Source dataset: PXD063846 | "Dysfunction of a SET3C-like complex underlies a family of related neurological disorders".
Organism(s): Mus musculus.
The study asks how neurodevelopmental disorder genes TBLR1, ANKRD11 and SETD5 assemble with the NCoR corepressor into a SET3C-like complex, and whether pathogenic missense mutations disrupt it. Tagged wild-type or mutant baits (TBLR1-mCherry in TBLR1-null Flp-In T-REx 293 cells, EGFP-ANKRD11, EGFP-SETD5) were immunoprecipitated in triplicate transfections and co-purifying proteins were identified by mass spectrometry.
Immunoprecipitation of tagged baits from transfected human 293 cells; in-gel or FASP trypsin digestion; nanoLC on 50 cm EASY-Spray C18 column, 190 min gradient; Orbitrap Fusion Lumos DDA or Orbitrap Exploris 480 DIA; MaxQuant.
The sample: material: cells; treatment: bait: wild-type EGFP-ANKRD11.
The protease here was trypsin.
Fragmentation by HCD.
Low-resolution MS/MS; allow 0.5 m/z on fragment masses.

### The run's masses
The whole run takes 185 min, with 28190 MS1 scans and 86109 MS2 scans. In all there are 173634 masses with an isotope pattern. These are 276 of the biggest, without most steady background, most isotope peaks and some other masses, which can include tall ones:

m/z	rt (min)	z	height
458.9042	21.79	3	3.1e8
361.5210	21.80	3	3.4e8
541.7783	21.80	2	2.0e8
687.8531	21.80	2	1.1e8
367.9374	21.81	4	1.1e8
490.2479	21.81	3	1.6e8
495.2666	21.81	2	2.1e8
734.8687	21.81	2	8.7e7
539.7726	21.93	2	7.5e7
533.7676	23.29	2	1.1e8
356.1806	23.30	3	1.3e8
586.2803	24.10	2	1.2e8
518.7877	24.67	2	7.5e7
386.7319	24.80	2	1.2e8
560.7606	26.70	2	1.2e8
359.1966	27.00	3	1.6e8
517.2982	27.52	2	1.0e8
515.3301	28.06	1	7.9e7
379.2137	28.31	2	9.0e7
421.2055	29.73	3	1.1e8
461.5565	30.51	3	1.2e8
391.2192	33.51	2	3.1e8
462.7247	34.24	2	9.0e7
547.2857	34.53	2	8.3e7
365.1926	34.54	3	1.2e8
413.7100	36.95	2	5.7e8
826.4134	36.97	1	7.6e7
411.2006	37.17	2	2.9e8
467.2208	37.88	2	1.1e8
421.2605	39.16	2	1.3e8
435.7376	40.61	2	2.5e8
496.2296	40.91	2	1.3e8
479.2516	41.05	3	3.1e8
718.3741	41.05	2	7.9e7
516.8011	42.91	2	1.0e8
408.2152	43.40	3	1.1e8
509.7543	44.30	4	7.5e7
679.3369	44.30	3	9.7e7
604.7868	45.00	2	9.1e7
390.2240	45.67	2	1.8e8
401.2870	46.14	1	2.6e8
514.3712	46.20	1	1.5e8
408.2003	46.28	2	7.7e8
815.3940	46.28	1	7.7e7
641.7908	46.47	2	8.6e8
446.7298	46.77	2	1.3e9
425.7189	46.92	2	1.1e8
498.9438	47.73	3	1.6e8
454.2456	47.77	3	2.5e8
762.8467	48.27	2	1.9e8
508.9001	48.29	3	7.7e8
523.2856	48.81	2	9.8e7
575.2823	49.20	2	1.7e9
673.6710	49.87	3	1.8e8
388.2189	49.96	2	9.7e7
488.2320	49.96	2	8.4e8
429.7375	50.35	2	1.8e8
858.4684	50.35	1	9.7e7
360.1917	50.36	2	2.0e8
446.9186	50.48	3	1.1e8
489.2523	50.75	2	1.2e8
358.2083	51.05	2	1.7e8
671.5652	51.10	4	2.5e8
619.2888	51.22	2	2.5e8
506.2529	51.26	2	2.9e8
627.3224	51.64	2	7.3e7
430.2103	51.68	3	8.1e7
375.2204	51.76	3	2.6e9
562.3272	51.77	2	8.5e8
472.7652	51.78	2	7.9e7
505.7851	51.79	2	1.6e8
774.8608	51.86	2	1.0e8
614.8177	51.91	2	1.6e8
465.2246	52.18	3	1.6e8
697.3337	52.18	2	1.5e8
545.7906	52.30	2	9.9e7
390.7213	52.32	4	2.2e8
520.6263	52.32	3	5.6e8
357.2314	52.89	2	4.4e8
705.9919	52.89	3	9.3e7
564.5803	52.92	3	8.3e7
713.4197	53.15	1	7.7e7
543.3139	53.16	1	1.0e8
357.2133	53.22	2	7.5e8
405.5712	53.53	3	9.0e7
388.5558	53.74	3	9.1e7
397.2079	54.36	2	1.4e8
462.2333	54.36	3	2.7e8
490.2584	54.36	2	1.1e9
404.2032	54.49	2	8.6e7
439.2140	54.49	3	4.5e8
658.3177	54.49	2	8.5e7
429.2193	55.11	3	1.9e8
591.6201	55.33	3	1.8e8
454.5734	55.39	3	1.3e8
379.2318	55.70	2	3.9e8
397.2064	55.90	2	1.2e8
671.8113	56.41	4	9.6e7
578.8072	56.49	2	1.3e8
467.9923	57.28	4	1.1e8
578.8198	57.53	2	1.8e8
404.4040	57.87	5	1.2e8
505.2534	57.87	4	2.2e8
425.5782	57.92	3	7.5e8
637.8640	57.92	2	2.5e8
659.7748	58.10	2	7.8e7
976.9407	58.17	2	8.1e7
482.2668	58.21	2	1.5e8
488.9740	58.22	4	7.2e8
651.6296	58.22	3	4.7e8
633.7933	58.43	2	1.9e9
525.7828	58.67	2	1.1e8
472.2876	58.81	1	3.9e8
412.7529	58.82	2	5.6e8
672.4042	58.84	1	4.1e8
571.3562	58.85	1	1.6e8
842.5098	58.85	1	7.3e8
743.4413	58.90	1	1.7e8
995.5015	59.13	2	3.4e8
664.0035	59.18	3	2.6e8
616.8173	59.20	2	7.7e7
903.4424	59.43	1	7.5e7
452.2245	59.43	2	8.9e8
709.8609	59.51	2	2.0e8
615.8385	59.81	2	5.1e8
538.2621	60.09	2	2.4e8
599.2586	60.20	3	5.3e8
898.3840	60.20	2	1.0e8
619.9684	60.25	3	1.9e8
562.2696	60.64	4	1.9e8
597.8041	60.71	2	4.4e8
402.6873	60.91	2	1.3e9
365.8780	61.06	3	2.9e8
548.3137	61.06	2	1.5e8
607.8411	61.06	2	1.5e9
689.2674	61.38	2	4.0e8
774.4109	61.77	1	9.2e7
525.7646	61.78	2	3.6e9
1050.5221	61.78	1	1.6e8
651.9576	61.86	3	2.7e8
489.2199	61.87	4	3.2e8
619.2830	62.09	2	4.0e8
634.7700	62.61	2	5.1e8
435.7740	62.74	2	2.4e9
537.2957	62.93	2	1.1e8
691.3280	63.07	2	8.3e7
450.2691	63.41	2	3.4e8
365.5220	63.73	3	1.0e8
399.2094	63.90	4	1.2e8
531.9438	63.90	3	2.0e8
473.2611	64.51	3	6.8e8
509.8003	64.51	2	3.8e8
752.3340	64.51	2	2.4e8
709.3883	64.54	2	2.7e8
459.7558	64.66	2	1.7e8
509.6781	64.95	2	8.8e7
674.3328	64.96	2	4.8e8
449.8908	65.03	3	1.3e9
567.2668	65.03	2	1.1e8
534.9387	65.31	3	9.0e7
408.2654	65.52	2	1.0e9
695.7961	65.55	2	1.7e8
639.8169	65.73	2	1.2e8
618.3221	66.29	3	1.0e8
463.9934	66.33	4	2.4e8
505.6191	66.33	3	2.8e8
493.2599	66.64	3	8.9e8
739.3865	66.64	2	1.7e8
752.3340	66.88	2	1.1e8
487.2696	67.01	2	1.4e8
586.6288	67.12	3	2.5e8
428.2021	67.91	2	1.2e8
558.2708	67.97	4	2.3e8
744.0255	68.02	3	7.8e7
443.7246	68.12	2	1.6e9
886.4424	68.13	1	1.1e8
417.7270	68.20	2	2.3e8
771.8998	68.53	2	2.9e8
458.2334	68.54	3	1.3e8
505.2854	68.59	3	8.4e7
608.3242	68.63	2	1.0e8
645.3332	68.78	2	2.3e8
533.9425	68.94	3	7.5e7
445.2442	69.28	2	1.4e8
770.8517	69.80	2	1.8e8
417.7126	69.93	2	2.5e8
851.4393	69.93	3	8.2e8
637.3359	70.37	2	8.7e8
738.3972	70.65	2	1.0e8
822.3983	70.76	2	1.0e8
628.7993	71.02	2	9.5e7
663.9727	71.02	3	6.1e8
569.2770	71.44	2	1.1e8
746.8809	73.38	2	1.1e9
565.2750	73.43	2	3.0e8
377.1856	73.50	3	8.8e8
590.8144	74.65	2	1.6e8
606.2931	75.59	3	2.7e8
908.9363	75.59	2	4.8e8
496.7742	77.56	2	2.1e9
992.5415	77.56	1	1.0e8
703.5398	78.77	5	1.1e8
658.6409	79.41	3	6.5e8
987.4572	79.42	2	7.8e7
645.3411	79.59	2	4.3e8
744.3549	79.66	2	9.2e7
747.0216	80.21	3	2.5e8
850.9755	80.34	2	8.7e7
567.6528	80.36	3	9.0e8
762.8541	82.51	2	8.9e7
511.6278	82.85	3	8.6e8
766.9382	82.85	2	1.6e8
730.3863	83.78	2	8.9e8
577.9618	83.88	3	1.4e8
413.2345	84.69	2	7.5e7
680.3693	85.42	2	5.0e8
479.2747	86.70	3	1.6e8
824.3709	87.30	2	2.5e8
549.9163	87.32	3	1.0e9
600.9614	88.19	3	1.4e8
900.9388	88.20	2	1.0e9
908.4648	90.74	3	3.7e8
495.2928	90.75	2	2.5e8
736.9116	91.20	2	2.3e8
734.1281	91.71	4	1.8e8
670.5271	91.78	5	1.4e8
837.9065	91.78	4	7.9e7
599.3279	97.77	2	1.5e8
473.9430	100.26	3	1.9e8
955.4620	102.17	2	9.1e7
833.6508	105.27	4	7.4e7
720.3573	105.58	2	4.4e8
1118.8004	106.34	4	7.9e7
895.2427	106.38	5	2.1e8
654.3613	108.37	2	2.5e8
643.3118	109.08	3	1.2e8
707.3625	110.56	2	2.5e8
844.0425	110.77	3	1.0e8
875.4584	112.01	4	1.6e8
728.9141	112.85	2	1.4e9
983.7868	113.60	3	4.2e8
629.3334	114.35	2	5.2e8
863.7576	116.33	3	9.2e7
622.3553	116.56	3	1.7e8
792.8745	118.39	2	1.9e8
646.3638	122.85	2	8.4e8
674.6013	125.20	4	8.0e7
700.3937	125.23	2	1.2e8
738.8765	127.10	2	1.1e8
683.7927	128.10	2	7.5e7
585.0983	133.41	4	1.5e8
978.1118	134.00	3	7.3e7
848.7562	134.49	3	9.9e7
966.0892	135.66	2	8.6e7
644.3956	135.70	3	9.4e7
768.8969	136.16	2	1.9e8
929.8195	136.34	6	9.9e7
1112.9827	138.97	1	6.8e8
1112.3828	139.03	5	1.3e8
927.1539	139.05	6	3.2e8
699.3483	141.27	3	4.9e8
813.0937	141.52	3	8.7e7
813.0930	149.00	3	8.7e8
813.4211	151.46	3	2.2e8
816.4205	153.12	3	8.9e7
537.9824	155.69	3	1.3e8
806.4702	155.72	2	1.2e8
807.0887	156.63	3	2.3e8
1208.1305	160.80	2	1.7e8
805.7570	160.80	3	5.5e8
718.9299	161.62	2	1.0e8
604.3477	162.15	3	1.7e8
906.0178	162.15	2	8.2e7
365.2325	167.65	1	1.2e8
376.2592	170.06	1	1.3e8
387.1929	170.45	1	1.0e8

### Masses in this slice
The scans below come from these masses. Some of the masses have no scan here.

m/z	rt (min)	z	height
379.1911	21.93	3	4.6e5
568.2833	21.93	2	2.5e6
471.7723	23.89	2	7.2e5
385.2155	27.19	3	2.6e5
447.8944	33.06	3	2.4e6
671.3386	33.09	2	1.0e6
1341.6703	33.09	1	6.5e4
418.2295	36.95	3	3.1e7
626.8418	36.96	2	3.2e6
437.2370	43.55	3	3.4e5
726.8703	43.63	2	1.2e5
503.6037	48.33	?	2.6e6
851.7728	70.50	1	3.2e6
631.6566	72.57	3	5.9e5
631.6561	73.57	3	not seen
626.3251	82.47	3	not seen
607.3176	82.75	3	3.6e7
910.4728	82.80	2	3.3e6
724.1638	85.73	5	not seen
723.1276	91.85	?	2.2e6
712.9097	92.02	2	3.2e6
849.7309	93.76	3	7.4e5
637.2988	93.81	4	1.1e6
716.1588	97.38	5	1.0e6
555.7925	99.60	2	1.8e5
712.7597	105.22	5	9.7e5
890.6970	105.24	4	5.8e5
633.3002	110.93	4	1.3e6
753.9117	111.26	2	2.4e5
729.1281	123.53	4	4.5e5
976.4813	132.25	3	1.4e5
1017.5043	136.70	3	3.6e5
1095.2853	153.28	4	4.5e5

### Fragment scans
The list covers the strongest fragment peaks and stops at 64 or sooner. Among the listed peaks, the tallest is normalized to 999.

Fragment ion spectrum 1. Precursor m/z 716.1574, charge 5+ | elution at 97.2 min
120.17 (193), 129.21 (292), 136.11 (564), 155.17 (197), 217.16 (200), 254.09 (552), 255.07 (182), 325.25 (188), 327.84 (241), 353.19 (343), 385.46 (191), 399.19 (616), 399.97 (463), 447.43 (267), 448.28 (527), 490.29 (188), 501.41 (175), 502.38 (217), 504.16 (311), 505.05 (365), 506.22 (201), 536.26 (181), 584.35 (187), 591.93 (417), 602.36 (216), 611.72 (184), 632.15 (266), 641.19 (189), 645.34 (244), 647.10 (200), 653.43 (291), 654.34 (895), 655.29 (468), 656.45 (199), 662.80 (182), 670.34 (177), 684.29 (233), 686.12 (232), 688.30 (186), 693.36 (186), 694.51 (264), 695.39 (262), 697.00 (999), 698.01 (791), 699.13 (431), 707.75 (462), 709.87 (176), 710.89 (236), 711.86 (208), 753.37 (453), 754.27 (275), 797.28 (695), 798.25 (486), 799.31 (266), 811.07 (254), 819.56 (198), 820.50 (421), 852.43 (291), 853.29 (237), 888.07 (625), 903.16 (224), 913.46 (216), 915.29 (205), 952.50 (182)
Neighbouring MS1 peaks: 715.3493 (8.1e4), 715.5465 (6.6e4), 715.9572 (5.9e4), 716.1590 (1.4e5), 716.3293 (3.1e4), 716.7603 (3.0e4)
Top candidate: RPHDYQPLPGM(+15.99)SENPSVYVPGVVSTVVPDSAHK as its M+1 isotope 55% / RPHDYQ(+0.98)PLPGM(+15.99)SENPSVYVPGVVSTVVPDSAHK 20%
The 1 Da shift has two readings: isotope or deamidation.
Labelled peaks for the first candidate: 136.11 Y immonium | 254.09 b2 or b4++ | 327.84 y6++ | 399.19 b6++ | 504.16 b8++ | 654.34 y6 | 655.29 y6 iso1 | 697.00 y14++ | 753.37 y7 | 754.27 y7 iso1 | 797.28 b6 | 852.43 y8 | 952.50 b17-H2O++

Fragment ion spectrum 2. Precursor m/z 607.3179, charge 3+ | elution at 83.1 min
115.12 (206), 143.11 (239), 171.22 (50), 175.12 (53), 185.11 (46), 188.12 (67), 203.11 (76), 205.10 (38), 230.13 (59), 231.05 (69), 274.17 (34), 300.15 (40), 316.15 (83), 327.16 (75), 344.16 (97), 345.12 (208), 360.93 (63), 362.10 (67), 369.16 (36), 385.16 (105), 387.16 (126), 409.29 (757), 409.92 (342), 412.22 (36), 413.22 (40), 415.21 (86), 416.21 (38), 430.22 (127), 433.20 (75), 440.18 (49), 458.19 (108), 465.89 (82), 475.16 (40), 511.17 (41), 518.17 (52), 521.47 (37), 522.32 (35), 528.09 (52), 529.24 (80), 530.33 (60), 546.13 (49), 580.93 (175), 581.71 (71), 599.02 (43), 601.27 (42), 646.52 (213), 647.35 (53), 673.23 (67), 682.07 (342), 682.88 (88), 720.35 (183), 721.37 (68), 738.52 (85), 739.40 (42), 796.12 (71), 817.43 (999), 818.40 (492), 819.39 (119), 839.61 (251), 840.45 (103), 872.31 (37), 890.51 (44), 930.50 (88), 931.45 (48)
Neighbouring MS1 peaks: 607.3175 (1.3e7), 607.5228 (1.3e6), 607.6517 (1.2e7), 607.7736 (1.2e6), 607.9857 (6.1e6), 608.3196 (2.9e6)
Top candidate: AASDIAMTELPPTHPIR 99%
Labelled peaks: 115.12 a2 | 143.11 b2 | 175.12 y1 | 230.13 b3 | 327.16 b4-H2O | 345.12 b4 | 385.16 y3 | 409.29 y7++ | 430.22 a5 | 440.18 b5-H2O | 458.19 b5 | 465.89 y8++ | 511.17 b6-H2O | 529.24 b6 | 580.93 y10++ | 646.52 y11++ | 682.07 y12++ | 720.35 y6 | 721.37 y6 iso1 | 738.52 y13++ | 796.12 y14++ | 817.43 y7 | 818.40 y7 iso1 | 839.61 y15++ | 872.31 b9-H2O | 930.50 y8 | 931.45 y8 iso1

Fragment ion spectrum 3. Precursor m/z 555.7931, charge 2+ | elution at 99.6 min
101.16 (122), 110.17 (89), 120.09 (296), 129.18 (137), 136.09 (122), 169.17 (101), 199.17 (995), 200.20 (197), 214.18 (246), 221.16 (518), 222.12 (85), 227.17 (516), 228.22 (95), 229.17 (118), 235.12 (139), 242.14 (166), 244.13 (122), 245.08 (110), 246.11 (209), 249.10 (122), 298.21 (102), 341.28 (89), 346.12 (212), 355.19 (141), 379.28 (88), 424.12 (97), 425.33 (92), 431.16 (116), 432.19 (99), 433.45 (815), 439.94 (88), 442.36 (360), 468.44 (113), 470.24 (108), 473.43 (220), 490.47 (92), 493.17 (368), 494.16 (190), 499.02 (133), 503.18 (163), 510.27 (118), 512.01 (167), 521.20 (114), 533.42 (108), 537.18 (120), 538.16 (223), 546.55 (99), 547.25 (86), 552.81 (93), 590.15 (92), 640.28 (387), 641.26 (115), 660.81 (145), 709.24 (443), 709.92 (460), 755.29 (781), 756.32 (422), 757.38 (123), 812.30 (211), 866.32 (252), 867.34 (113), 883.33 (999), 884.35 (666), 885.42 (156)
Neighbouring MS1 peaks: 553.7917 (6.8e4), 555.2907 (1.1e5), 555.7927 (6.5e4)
Top candidate: LLQDFFNGR as its M+1 isotope 90% / QARFSFQAR 5%
The fragments do not clearly separate these candidates.
Labelled peaks for the first candidate: 120.09 F immonium | 199.17 a2 | 227.17 b2 | 346.12 y3 | 355.19 b3 | 442.36 y7++ | 470.24 b4 | 493.17 y4 | 640.28 y5 | 641.26 y5 iso1 | 755.29 y6 | 756.32 y6 iso1 | 866.32 y7-NH3 | 867.34 y7-NH3 iso1 | 883.33 y7 | 884.35 y7 iso1

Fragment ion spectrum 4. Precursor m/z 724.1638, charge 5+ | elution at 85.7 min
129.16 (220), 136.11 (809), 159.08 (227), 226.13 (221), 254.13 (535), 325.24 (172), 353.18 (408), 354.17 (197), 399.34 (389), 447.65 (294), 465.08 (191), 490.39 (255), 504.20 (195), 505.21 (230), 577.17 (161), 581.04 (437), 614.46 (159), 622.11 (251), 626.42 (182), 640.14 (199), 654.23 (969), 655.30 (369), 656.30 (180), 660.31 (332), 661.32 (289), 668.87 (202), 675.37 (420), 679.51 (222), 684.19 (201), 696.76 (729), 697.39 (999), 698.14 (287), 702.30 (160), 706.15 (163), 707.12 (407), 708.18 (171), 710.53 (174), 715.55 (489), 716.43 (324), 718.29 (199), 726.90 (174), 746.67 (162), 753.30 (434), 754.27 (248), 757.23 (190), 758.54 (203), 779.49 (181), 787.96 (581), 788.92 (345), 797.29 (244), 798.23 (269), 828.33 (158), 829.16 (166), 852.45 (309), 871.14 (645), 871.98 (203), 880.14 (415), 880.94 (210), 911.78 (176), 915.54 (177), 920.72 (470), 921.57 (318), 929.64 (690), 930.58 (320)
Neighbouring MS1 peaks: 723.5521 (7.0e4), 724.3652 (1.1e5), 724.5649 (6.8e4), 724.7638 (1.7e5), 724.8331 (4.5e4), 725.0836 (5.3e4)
Top candidate: RPHDYQPLPGM(+57.02)SENPSVYVPGVVSTVVPDSAHK 35%
Labelled peaks: 129.16 a1 or y1-H2O | 136.11 Y immonium | 226.13 a2 | 254.13 b2 | 399.34 b6++ | 447.65 b7++ | 504.20 b8++ | 614.46 y18+++ | 622.11 b16+++ | 654.23 y6 | 655.30 y6 iso1 | 675.37 b11++ | 753.30 y7 | 754.27 y7 iso1 | 797.29 b6 | 828.33 y16++ | 852.45 y8 | 920.72 y18++

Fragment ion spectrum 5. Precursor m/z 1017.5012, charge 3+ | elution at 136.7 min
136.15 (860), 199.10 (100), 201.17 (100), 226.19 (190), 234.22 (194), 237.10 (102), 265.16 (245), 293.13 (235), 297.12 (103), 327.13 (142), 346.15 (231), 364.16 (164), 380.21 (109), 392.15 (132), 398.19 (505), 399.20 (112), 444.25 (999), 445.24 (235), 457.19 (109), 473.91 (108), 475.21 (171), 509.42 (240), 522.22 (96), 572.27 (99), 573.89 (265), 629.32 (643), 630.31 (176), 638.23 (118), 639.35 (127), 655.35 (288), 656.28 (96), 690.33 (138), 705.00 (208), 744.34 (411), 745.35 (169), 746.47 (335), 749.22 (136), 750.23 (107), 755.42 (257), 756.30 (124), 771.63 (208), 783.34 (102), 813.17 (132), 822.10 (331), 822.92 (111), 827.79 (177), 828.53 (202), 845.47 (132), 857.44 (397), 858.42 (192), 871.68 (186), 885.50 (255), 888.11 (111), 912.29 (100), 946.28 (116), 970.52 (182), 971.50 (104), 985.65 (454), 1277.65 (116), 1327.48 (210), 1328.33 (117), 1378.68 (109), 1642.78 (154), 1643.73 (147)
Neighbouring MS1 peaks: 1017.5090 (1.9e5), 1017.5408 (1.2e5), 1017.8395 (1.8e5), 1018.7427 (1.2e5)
Top candidate: TPQAPQC(+57.02)YAEYVTYTGSYLLDGKPLSK 99%
Labelled peaks: 136.15 Y immonium | 199.10 b2 | 234.22 y2 | 327.13 b3 | 380.21 b4-H2O | 392.15 b7++ | 398.19 b4 | 399.20 b4 iso1 | 444.25 y4 | 445.24 y4 iso1 | 572.27 y5 | 573.89 b10++ | 629.32 y6 | 630.31 y6 iso1 | 639.35 y12++ | 655.35 b11++ | 690.33 y13++ | 744.34 y7 | 745.35 y7 iso1 | 746.47 b13-H2O++ | 755.42 b13++ | 771.63 y14++ | 783.34 b7 | 822.10 y15++ | 827.79 b14-H2O++ | 857.44 y8 | 858.42 y8 iso1 | 871.68 y16++ | 946.28 b8 | 970.52 y9 | 971.50 y9 iso1 | 1277.65 y12 | 1327.48 y23++ | 1378.68 y13 | 1642.78 y15 | 1643.73 y15 iso1

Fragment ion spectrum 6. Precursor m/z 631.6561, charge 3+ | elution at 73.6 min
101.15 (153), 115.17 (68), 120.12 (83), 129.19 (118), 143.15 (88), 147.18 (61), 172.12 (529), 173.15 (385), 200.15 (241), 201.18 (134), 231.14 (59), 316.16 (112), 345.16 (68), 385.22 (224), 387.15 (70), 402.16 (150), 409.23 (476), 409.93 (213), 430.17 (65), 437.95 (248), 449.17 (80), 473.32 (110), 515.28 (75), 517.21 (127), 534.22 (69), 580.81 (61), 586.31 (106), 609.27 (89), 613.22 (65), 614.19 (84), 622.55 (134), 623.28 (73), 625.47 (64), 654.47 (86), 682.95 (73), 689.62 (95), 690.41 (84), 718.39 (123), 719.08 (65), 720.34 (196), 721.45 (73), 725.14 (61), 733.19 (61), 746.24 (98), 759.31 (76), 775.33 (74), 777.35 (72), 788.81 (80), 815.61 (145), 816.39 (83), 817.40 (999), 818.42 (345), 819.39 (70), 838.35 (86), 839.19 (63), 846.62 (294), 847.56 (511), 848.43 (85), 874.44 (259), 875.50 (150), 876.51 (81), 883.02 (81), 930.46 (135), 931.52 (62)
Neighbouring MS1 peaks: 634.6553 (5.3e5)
Relative to scan 2, the neutral mass is about 73.01 Da heavier. The peaks in common include that scan's y3, y6, y7, y8 and y10++.
Top candidate: (+57.02)-AASDIAM(+15.99)TELPPTHPIR 75%
Labelled peaks: 172.12 a2 | 200.15 b2 | 385.22 y3 | 402.16 b4 | 473.32 b9-H2O++ | 515.28 b5 | 580.81 y10++ | 586.31 b6 | 623.28 y5 | 654.47 y11++ | 720.34 y6 | 721.45 y6 iso1 | 733.19 b7 | 817.40 y7 | 818.42 y7 iso1 | 838.35 y15-H2O++ | 847.56 y15++ | 883.02 y16++ | 930.46 y8 | 931.52 y8 iso1

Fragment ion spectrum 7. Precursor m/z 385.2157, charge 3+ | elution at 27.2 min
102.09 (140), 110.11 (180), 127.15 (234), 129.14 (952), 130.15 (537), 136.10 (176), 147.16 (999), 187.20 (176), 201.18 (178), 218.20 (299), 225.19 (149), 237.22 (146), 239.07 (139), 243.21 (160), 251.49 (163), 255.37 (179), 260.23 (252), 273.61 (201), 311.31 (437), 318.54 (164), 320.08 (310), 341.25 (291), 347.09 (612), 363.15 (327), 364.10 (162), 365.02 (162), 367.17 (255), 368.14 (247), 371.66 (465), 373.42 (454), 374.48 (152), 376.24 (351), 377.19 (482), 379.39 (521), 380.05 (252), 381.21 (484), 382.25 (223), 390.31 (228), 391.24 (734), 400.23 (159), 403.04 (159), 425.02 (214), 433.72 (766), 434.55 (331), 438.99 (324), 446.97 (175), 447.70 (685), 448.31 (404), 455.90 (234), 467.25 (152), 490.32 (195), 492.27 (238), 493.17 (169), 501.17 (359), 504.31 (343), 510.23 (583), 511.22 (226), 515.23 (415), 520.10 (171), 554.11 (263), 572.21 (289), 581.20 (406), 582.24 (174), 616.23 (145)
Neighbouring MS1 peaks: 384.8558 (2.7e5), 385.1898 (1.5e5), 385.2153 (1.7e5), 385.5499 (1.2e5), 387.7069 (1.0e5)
Top candidate: N(+0.98)KRDEHLLK 98%
Labelled peaks: 110.11 H immonium | 129.14 y1-H2O | 147.16 y1 | 243.21 y2-NH3 | 260.23 y2 | 320.08 y5++ | 347.09 y8+++ | 373.42 y3 | 374.48 y3 iso1 | 379.39 precursor-H2O+++ | 391.24 b6++ | 400.23 b3 | 447.70 b7++ | 455.90 y7++ | 504.31 b8++ | 510.23 y4 | 511.22 y4 iso1 | 515.23 b4 | 520.10 y8++

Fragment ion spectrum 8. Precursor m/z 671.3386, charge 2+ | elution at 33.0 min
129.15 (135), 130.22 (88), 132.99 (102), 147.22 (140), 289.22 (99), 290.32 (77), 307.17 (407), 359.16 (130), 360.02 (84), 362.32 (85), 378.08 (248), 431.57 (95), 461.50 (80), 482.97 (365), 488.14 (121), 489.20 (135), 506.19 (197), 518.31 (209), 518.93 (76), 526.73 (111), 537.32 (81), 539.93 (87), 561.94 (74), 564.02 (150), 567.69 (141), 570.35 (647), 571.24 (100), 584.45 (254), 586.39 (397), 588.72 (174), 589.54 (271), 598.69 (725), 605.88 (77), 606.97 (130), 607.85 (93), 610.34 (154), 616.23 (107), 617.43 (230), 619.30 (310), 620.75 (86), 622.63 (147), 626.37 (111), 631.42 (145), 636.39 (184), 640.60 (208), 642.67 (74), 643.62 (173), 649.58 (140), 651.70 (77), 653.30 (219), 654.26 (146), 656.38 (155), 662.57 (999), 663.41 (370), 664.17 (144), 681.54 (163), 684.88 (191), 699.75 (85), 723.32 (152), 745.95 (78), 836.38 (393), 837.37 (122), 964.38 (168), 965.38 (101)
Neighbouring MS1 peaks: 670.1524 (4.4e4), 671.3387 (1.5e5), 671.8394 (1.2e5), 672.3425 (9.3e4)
Top candidate: SDRHNLLQAC(+57.02)K 99%
Labelled peaks: 129.15 y1-H2O | 147.22 y1 | 307.17 y2 | 359.16 b3 | 378.08 y3 | 482.97 b8++ | 488.14 y4-H2O | 489.20 y4-NH3 | 506.19 y4 | 570.35 y9++ | 610.34 b5 | 619.30 y5 | 662.57 precursor-H2O++ | 723.32 b6 | 836.38 b7 | 837.37 b7 iso1 | 964.38 b8 | 965.38 b8 iso1

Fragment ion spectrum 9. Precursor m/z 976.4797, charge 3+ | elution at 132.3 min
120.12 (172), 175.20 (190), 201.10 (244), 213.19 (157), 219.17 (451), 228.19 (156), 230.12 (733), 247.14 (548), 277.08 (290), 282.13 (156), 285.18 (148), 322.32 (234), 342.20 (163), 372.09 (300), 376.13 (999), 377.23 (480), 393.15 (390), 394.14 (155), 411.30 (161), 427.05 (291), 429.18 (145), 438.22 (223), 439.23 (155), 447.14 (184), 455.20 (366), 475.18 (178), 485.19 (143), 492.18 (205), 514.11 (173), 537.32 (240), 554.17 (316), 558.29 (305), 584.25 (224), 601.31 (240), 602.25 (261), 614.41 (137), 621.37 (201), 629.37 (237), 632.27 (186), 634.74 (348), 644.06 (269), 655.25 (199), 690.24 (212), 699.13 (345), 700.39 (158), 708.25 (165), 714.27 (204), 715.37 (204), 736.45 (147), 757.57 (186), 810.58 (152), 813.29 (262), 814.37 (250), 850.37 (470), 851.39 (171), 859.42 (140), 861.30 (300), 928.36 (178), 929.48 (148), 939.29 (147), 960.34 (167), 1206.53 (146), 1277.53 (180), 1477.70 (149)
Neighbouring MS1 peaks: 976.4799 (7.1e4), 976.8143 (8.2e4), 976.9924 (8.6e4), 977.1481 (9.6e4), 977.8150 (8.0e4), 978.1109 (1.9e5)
Top candidate: AVGNIVTGTDEQTQVVLNC(+57.02)DVLSHFPN 99%
Labelled peaks: 120.12 F immonium | 228.19 b3 or b5++ | 230.12 y2 | 342.20 b4 | 438.22 b5-NH3 | 455.20 b5 | 514.11 y4 | 537.32 b6-NH3 | 554.17 b6 | 601.31 y5 | 634.74 b13-H2O++ | 644.06 b13++ | 655.25 b7 | 699.13 b14-H2O++ | 708.25 b14++ or y12++ | 714.27 y6 | 757.57 y13++ or b15++ | 813.29 y7 or b9 | 928.36 y8 or b10

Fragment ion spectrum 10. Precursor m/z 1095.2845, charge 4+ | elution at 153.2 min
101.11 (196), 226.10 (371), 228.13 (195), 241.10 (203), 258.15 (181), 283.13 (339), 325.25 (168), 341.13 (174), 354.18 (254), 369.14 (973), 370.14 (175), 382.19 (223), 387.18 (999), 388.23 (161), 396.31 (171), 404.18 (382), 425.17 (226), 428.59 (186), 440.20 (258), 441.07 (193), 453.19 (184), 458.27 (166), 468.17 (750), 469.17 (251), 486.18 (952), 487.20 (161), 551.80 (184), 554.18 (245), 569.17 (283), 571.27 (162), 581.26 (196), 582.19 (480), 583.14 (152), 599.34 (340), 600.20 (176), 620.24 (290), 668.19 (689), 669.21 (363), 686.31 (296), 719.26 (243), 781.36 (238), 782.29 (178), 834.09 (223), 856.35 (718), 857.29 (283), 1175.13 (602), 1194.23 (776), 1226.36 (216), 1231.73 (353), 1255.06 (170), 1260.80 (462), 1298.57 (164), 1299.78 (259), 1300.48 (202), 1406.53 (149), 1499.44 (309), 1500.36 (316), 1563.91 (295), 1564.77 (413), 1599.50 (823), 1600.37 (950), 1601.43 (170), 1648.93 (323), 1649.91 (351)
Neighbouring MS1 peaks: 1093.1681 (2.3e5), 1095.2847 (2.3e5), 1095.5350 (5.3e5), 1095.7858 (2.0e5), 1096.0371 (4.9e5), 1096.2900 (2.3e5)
Top candidate: EEQVISLGPQVAEGENVFGVC(+57.02)HIFASFNDTFVHVTDLSGK as its M+1 isotope 90%
Labelled peaks: 241.10 b2-H2O | 369.14 b3-H2O | 370.14 b3-H2O iso1 | 387.18 b3 | 388.23 b3 iso1 | 404.18 y4 | 428.59 y8++ or b8++ | 458.27 a4 | 468.17 b4-H2O | 486.18 b4 | 487.20 b4 iso1 | 551.80 y10++ | 571.27 a5 | 581.26 b5-H2O | 582.19 b5-NH3 | 583.14 b5-NH3 iso1 | 599.34 b5 | 600.20 b5 iso1 | 620.24 y6 | 668.19 b6-H2O | 669.21 b6-H2O iso1 | 686.31 b6 | 719.26 y7 | 781.36 b7-H2O | 834.09 y15++ | 856.35 y8 or b8 | 1226.36 y22++ | 1299.78 y23++ | 1300.48 y12-H2O | 1406.53 y25++ | 1499.44 y27++ | 1563.91 y28++ | 1599.50 y29++ | 1648.93 y30++

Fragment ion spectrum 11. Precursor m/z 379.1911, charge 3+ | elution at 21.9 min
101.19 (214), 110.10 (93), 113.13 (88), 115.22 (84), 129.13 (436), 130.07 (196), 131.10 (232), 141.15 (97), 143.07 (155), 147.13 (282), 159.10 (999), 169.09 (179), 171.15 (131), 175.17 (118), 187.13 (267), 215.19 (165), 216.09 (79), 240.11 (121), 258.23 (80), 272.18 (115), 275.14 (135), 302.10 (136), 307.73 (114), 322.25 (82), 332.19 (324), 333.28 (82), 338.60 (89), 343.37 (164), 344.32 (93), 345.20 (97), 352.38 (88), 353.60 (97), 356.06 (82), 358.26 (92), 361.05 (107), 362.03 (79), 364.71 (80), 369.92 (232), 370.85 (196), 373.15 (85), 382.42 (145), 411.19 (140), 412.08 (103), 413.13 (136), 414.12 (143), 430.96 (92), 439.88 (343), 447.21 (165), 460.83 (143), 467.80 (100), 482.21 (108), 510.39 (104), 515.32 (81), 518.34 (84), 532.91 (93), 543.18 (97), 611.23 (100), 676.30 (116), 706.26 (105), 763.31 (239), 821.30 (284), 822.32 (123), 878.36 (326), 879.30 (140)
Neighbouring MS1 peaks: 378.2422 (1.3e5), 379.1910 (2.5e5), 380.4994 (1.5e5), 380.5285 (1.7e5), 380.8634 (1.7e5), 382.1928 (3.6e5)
Top candidate: AEGGDSSKEKK 95%
Labelled peaks: 129.13 y1-H2O | 147.13 y1 | 240.11 b3-H2O | 275.14 y2 | 353.60 y6++ | 411.19 y7++ | 439.88 y8++ | 532.91 y10++ | 706.26 y6 | 821.30 y7 | 822.32 y7 iso1 | 878.36 y8 | 879.30 y8 iso1

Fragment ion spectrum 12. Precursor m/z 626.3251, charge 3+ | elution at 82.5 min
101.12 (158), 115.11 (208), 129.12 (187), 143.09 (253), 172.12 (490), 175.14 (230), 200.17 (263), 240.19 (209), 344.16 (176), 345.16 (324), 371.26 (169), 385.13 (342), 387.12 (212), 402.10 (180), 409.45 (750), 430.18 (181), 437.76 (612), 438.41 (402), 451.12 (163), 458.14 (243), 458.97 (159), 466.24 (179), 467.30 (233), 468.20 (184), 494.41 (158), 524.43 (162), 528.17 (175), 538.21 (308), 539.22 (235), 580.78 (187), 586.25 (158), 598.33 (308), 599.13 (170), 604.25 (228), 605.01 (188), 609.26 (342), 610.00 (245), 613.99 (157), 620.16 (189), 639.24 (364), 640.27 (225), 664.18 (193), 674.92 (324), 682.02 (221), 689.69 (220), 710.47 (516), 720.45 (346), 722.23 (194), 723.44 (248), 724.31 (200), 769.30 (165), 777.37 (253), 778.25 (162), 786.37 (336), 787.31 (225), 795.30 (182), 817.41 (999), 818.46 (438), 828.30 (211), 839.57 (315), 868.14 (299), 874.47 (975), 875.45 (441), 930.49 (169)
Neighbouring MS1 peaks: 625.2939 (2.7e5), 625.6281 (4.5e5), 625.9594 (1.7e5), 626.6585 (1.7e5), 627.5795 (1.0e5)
Top candidate: AASDIAMTELPPTH(+57.02)PIR 35% / AASDIAM(+57.02)TELPPTHPIR 20% / AASDIAMTE(+57.02)LPPTHPIR 10% / (+57.02)-AASDIAMTELPPTHPIR 5%
Localization is not certain.
Labelled peaks for the first candidate: 115.11 a2 | 143.09 b2 | 175.14 y1 | 345.16 b4 | 385.13 y3 | 430.18 a5 | 437.76 y7++ | 458.14 b5 | 494.41 y8++ | 609.26 y10++ | 674.92 y11++ | 710.47 y12++ | 777.37 y6 | 778.25 y6 iso1 | 786.37 b15-H2O++ | 795.30 b15++ | 868.14 y15++ | 874.47 y7 | 875.45 y7 iso1

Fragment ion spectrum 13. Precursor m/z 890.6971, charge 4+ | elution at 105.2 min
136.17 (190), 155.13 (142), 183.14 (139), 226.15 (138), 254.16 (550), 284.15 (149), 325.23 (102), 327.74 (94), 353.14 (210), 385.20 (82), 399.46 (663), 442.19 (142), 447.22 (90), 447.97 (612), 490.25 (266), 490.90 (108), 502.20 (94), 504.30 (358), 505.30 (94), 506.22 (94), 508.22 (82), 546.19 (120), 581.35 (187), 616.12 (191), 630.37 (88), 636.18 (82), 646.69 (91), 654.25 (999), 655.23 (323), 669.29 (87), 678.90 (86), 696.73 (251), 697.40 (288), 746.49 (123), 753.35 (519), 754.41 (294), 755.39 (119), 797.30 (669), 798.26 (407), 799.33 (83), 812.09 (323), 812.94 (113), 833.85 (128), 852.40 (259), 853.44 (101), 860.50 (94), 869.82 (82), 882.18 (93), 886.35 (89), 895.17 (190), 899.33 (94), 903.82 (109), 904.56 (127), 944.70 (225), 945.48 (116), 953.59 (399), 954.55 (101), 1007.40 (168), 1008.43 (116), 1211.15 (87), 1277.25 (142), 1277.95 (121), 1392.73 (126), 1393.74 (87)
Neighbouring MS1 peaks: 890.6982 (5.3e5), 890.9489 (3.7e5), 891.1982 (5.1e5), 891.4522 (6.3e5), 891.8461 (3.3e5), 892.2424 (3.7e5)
Top candidate: RPHDYQPLPGMSENPSVYVPGVVSTVVPDSAHK 99%
Labelled peaks: 136.17 Y immonium | 226.15 a2 | 254.16 b2 | 284.15 y2 | 327.74 y6++ | 399.46 b6++ | 442.19 y4 | 447.97 b7++ | 504.30 b8++ | 581.35 b10++ | 636.18 b17+++ or y6-H2O | 646.69 b11++ or y19+++ | 654.25 y6 | 655.23 y6 iso1 | 669.29 b5 | 746.49 y15++ | 753.35 y7 | 754.41 y7 iso1 | 797.30 b6 | 798.26 b6 iso1 | 812.09 b14++ | 852.40 y8 | 853.44 y8 iso1 | 860.50 b15++ | 886.35 precursor-H2O++++ | 953.59 b17++ or y9 | 1007.40 b8 | 1008.43 b8 iso1 | 1211.15 b22++ | 1277.25 y25++ | 1392.73 y14 | 1393.74 y14 iso1

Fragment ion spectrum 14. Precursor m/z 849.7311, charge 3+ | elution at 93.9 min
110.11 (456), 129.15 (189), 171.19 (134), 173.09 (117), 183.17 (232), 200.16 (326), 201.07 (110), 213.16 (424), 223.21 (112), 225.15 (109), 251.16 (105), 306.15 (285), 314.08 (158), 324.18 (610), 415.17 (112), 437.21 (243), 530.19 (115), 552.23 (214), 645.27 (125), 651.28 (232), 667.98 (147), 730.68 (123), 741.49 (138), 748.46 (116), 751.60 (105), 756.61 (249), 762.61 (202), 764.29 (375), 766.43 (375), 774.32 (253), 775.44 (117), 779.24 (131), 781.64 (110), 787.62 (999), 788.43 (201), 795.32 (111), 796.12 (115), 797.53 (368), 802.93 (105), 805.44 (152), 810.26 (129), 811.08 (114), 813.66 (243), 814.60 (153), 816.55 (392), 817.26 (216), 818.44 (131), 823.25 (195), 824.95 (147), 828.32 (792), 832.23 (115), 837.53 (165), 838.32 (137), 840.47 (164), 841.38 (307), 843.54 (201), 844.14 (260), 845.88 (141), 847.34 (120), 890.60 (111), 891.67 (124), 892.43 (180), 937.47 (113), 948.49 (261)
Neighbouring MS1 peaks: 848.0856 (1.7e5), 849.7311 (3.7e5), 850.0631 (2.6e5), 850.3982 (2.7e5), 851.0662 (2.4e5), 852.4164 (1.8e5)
Top candidate: VSHIDVITAEM(+15.99)AKDFVEDDTTHG as its M+1 isotope 99%
Labelled peaks: 110.11 H immonium | 213.16 y2 | 306.15 b3-H2O | 314.08 y3 | 324.18 b3 | 415.17 y4 | 437.21 b4 | 530.19 y5 | 552.23 b5 | 645.27 y6 | 651.28 b6 | 667.98 y12++ | 741.49 y13++ | 764.29 b7 or b14++ | 774.32 y7 | 775.44 y7 iso1 | 787.62 y21+++ | 816.55 y22+++ | 828.32 b15-H2O++ | 837.53 b15++ or a8 | 841.38 y15++ | 843.54 precursor-H2O+++ | 847.34 b8-H2O | 948.49 y17++

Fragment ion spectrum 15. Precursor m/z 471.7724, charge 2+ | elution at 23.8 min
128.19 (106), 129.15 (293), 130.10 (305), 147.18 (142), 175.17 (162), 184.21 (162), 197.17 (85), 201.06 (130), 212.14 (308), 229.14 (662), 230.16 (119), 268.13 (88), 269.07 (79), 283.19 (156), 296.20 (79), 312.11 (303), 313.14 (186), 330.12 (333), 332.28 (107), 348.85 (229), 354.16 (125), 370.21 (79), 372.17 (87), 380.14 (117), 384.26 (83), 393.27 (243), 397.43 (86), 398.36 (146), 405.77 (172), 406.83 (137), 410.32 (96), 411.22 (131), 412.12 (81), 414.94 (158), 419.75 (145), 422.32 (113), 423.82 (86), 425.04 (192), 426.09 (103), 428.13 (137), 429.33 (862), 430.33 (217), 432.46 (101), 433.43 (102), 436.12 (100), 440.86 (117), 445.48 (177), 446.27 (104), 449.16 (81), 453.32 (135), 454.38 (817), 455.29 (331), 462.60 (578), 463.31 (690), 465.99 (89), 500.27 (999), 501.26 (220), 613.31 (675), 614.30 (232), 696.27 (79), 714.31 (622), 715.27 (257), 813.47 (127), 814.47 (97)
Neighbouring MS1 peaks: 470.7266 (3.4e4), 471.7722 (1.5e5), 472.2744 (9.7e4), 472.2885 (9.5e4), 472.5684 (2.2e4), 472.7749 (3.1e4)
Top candidate: NNTLAPK(+57.02)K 45% / NNTIAPK(+57.02)K 45%
Mass alone cannot separate the I and L versions.
Labelled peaks for the first candidate: 129.15 y1-H2O | 147.18 y1 | 201.06 a2 | 212.14 b2-NH3 | 229.14 b2 | 312.11 b3-H2O | 330.12 b3 | 332.28 y2 | 411.22 y3-H2O | 414.94 y7++ | 429.33 y3 | 430.33 y3 iso1 | 462.60 precursor-H2O++ | 500.27 y4 | 501.26 y4 iso1 | 613.31 y5 | 614.30 y5 iso1 | 696.27 y6-H2O | 714.31 y6 | 715.27 y6 iso1

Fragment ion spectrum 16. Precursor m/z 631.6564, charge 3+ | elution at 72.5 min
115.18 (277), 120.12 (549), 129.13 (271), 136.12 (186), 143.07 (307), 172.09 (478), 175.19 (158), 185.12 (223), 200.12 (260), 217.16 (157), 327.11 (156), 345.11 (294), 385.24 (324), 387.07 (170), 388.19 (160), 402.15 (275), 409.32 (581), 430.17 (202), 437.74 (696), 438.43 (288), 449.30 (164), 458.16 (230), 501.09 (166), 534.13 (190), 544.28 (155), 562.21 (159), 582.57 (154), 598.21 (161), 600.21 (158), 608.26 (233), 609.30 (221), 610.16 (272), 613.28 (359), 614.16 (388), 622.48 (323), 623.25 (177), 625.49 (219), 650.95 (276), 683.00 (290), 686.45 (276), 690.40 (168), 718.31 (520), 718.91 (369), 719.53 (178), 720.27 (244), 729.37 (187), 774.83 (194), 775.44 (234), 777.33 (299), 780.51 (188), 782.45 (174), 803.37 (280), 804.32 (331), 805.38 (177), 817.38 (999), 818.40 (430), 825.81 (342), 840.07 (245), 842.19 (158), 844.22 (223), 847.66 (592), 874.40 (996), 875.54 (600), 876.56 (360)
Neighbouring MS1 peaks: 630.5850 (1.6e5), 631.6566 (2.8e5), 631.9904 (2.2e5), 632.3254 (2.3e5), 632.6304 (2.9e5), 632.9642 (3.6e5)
Top candidate: no peptide assigned

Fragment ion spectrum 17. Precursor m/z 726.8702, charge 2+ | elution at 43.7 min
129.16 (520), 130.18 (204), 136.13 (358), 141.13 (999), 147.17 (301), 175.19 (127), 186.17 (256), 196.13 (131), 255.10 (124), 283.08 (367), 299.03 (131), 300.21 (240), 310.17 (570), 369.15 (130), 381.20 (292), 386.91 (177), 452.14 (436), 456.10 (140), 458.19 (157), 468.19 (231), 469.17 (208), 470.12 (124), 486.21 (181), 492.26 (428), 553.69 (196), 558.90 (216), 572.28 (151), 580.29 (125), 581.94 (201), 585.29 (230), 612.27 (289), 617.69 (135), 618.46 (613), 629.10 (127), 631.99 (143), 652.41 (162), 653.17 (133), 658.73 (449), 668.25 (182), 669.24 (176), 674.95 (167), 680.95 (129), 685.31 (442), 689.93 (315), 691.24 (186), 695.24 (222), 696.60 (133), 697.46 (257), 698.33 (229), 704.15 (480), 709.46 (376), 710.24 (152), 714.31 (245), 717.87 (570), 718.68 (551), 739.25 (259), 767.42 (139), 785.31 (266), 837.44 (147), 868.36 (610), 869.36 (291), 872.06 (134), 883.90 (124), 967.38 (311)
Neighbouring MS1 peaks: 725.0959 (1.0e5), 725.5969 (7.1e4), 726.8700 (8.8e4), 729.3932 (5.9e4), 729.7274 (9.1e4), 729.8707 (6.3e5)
Top candidate: K(+57.02)NSVVEASEAAYK 80% / (+57.02)-KNSVVEASEAAYK 10%
Localization is not certain.
Labelled peaks for the first candidate: 136.13 Y immonium | 147.17 y1 | 283.08 b2-NH3 | 300.21 b2 | 310.17 y2 | 369.15 b3-H2O | 381.20 y3 | 452.14 y4 | 458.19 a4 | 468.19 b4-H2O | 486.21 b4 | 585.29 b5 | 668.25 y6 | 714.31 b6 | 717.87 precursor-H2O++ | 739.25 y7 | 767.42 b7-H2O | 785.31 b7 | 868.36 y8 | 869.36 y8 iso1 | 967.38 y9

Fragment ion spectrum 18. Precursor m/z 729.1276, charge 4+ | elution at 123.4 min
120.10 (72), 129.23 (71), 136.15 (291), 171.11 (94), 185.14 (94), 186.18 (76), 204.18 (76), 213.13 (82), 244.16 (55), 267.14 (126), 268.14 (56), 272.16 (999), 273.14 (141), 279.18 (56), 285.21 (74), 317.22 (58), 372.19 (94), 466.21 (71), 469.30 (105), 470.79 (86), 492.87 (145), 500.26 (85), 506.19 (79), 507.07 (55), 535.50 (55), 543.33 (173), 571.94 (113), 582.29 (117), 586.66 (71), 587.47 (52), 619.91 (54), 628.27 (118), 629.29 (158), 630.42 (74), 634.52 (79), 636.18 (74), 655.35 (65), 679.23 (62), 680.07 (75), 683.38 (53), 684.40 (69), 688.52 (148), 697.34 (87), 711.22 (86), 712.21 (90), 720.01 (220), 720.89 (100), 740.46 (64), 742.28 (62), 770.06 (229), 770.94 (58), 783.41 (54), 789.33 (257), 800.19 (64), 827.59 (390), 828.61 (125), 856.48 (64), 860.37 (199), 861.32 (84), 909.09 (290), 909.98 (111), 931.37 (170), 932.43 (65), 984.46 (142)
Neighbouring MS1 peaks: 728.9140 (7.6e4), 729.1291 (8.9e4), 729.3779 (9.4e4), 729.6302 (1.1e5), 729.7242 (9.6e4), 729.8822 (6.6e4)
Top candidate: IAK(+57.02)VLGTEDLYDYIDKYNIELDPR 50% / (+57.02)-IAKVLGTEDLYDYIDKYNIELDPR 20%
Localization is not certain.
Labelled peaks for the first candidate: 136.15 Y immonium | 185.14 b2 | 272.16 y2 | 469.30 b4 | 492.87 b9++ | 500.26 y4 | 582.29 b5 | 629.29 y5 | 630.42 y5 iso1 | 688.52 b12++ or y11++ | 740.46 b7 | 742.28 y6 | 770.06 y12++ or b13++ | 827.59 y13++ | 856.48 y7 | 909.09 y14++ | 984.46 b9

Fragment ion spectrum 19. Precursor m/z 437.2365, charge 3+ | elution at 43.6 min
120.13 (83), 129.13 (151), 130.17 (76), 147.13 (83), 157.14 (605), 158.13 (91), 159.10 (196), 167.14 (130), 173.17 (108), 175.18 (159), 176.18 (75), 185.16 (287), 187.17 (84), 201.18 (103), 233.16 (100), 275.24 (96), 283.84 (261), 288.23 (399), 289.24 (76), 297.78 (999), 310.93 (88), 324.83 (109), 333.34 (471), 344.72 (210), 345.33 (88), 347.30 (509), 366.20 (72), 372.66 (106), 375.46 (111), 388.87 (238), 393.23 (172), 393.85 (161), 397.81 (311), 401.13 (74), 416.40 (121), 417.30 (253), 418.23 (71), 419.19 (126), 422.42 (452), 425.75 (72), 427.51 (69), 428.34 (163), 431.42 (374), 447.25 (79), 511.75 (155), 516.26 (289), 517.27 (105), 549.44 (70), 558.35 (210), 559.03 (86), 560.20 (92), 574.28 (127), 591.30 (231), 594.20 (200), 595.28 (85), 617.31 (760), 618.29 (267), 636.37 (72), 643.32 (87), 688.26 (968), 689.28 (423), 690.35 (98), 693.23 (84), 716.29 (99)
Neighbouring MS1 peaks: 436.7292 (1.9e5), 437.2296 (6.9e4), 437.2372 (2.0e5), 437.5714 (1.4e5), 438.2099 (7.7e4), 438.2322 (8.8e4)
Top candidate: (+57.02)-HRNEVTVELR 50% / H(+57.02)RNEVTVELR 35%
Localization is not certain.
Labelled peaks for the first candidate: 157.14 y1-H2O | 175.18 y1 | 233.16 b3++ | 288.23 y2 | 297.78 b4++ | 347.30 b5++ | 397.81 b6++ | 417.30 y3 | 418.23 y3 iso1 | 431.42 precursor-H2O+++ | 511.75 b8++ | 516.26 y4 | 517.27 y4 iso1 | 549.44 y9-H2O++ | 558.35 y9++ | 594.20 b4 | 595.28 b4 iso1 | 617.31 y5 | 618.29 y5 iso1 | 693.23 b5 | 716.29 y6

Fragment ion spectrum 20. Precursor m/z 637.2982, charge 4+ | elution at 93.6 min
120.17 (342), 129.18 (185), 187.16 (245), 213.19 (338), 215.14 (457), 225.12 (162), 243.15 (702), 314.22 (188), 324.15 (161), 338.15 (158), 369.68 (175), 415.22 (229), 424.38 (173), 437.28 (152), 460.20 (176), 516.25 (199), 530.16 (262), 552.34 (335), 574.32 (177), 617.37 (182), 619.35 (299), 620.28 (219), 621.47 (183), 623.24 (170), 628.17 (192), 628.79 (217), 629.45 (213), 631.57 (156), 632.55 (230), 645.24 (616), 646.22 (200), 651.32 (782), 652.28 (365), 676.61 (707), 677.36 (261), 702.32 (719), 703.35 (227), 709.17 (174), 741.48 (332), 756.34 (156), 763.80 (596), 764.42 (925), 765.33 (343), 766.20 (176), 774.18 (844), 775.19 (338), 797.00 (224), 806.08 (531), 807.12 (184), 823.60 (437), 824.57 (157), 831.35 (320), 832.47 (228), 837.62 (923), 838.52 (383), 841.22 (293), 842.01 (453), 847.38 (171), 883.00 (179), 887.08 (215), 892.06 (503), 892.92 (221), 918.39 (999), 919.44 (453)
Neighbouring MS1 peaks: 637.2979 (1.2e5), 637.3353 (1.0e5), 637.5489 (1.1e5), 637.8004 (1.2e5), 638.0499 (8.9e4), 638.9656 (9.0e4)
Top candidate: VSHIDVITAEM(+15.99)AKDFVEDDTTHG 99%
Labelled peaks: 120.17 F immonium | 187.16 b2 | 213.19 y2 | 314.22 y3 | 324.15 b3 | 415.22 y4 | 437.28 b4 | 530.16 y5 | 552.34 b5 | 645.24 y6 | 646.22 y6 iso1 | 651.32 b6 | 652.28 b6 iso1 | 741.48 y13++ | 763.80 b14++ | 764.42 b7 | 765.33 b7 iso1 | 774.18 y7 | 775.19 y7 iso1 | 797.00 y14-H2O++ | 806.08 y14++ | 837.62 b15++ | 841.22 y15++ | 847.38 b8-H2O | 883.00 y16-H2O++ | 887.08 b16++ | 892.06 y16++

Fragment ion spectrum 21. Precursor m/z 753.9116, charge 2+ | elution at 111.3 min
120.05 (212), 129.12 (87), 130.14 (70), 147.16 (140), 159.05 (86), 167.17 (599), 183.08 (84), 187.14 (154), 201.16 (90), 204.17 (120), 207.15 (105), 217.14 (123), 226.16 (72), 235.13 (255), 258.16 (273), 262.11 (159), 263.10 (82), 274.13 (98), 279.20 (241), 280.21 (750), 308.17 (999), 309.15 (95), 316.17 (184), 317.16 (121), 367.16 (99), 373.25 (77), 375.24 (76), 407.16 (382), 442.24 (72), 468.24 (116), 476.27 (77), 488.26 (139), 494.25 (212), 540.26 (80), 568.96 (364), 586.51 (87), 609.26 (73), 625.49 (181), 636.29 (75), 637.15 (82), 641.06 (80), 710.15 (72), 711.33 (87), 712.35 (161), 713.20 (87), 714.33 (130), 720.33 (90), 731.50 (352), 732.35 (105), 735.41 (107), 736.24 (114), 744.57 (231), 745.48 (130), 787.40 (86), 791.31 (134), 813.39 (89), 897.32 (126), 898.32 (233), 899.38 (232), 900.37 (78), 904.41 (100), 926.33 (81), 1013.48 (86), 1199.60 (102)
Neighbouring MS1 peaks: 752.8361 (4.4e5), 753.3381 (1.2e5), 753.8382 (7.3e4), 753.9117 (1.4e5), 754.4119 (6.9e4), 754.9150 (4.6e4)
Top candidate: (+57.02)-HLVSPEALDLLDK 45% / H(+57.02)LVSPEALDLLDK 20%
Localization is not certain.
Labelled peaks for the first candidate: 129.12 y1-H2O | 147.16 y1 | 167.17 a1 | 262.11 y2 | 280.21 a2 | 308.17 b2 | 375.24 y3 | 407.16 b3 | 476.27 b4-H2O | 488.26 y4 | 494.25 b4 | 720.33 b6 | 787.40 y7 | 791.31 b7 | 904.41 b8 | 1013.48 y9 | 1199.60 y11

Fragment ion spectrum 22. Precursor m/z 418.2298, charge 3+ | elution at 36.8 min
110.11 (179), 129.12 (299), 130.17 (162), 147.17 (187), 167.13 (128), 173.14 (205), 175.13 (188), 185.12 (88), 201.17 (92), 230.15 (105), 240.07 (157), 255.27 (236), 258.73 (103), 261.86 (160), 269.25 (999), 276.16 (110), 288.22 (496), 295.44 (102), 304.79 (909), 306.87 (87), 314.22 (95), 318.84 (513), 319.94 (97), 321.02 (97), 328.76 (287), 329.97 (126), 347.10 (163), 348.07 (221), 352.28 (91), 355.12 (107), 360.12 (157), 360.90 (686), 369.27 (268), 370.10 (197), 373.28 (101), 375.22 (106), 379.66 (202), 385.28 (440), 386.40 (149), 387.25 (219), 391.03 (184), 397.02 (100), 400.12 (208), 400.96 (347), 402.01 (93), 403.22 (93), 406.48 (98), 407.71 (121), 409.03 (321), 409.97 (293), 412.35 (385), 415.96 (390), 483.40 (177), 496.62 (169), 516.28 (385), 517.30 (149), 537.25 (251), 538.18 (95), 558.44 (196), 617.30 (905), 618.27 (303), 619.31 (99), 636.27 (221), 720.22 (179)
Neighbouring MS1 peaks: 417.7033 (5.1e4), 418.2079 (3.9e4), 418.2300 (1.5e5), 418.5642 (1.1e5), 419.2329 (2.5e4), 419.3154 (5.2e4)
Top candidate: HRNEVTVELR 99%
Labelled peaks: 175.13 y1 | 269.25 b4++ | 276.16 b2-H2O | 288.22 y2 | 318.84 b5++ | 369.27 b6++ | 412.35 precursor-H2O+++ | 483.40 b8++ | 516.28 y4 | 517.30 y4 iso1 | 537.25 b4 | 538.18 b4 iso1 | 558.44 y9++ | 617.30 y5 | 618.27 y5 iso1 | 636.27 b5

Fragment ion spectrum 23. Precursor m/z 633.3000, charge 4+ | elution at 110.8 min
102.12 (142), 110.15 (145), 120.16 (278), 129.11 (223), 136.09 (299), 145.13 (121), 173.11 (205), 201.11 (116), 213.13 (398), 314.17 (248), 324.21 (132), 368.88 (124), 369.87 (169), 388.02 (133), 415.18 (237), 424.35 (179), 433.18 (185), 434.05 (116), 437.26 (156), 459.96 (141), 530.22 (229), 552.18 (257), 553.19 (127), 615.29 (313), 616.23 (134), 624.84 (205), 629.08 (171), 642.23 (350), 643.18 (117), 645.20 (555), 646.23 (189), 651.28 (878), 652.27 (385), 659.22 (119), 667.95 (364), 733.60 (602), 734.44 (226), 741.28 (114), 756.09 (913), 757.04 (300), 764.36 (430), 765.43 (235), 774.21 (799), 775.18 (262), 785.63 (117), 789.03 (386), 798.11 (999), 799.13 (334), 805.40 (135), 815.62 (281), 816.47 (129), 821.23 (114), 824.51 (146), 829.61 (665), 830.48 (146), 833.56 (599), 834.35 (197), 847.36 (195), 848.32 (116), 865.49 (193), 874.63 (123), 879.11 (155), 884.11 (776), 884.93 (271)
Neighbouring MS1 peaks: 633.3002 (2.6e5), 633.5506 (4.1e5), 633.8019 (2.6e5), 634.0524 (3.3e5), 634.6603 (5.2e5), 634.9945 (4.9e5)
Compared with scan 20, the neutral mass is about 15.99 Da lighter. Recurring here: scan 20's b6, b7, y2, y3, y4, y5, y6 and y7. Shifted by that mass, divided by the ion's charge: that scan's b14++ to 756.09, b15++ to 829.61, b16++ to 879.11, y13++ to 733.60, y14++ to 798.11.
Top candidate: VSHIDVITAEMAKDFVEDDTTHG 99%
Labelled peaks: 110.15 H immonium | 120.16 F immonium | 213.13 y2 | 314.17 y3 | 324.21 b3 | 415.18 y4 | 433.18 b8++ | 437.26 b4 or y8++ | 530.22 y5 | 552.18 b5 | 553.19 b5 iso1 | 629.08 precursor-H2O++++ | 645.20 y6 | 646.23 y6 iso1 | 651.28 b6 | 652.27 b6 iso1 | 667.95 y12++ | 733.60 y13++ | 756.09 b14++ | 764.36 b7 | 765.43 b7 iso1 | 774.21 y7 | 775.18 y7 iso1 | 798.11 y14++ | 829.61 b15++ | 833.56 y15++ | 847.36 b8-H2O | 848.32 b8-H2O iso1 | 865.49 b8 | 879.11 b16++ | 884.11 y16++

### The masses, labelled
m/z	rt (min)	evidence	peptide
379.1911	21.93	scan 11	AEGGDSSKEKK
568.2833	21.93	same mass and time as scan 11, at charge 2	AEGGDSSKEKK
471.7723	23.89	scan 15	NNTLAPK(+57.02)K (I or L uncertain)
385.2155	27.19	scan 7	N(+0.98)KRDEHLLK
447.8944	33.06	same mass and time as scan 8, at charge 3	SDRHNLLQAC(+57.02)K
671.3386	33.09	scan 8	SDRHNLLQAC(+57.02)K
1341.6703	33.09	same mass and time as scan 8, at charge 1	SDRHNLLQAC(+57.02)K
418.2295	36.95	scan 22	HRNEVTVELR
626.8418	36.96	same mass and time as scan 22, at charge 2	HRNEVTVELR
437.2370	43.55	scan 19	(+57.02)-HRNEVTVELR (site uncertain)
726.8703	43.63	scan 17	K(+57.02)NSVVEASEAAYK (site uncertain)
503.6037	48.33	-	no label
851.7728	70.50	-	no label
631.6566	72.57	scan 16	no label
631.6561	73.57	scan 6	(+57.02)-AASDIAM(+15.99)TELPPTHPIR (uncertain)
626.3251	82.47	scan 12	AASDIAMTELPPTH(+57.02)PIR (only a guess)
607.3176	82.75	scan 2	AASDIAMTELPPTHPIR
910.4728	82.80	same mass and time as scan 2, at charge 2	AASDIAMTELPPTHPIR
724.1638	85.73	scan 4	RPHDYQPLPGM(+57.02)SENPSVYVPGVVSTVVPDSAHK (only a guess)
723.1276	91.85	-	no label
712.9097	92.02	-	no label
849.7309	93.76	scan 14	VSHIDVITAEM(+15.99)AKDFVEDDTTHG as its M+1 isotope
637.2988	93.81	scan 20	VSHIDVITAEM(+15.99)AKDFVEDDTTHG
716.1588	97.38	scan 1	RPHDYQPLPGM(+15.99)SENPSVYVPGVVSTVVPDSAHK as its M+1 isotope (uncertain)
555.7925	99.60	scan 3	LLQDFFNGR as its M+1 isotope
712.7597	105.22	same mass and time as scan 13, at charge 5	RPHDYQPLPGMSENPSVYVPGVVSTVVPDSAHK
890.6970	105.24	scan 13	RPHDYQPLPGMSENPSVYVPGVVSTVVPDSAHK
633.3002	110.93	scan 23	VSHIDVITAEMAKDFVEDDTTHG
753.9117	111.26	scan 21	(+57.02)-HLVSPEALDLLDK (only a guess)
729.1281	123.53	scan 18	IAK(+57.02)VLGTEDLYDYIDKYNIELDPR (uncertain)
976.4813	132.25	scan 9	AVGNIVTGTDEQTQVVLNC(+57.02)DVLSHFPN
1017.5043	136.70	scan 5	TPQAPQC(+57.02)YAEYVTYTGSYLLDGKPLSK
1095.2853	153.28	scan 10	EEQVISLGPQVAEGENVFGVC(+57.02)HIFASFNDTFVHVTDLSGK as its M+1 isotope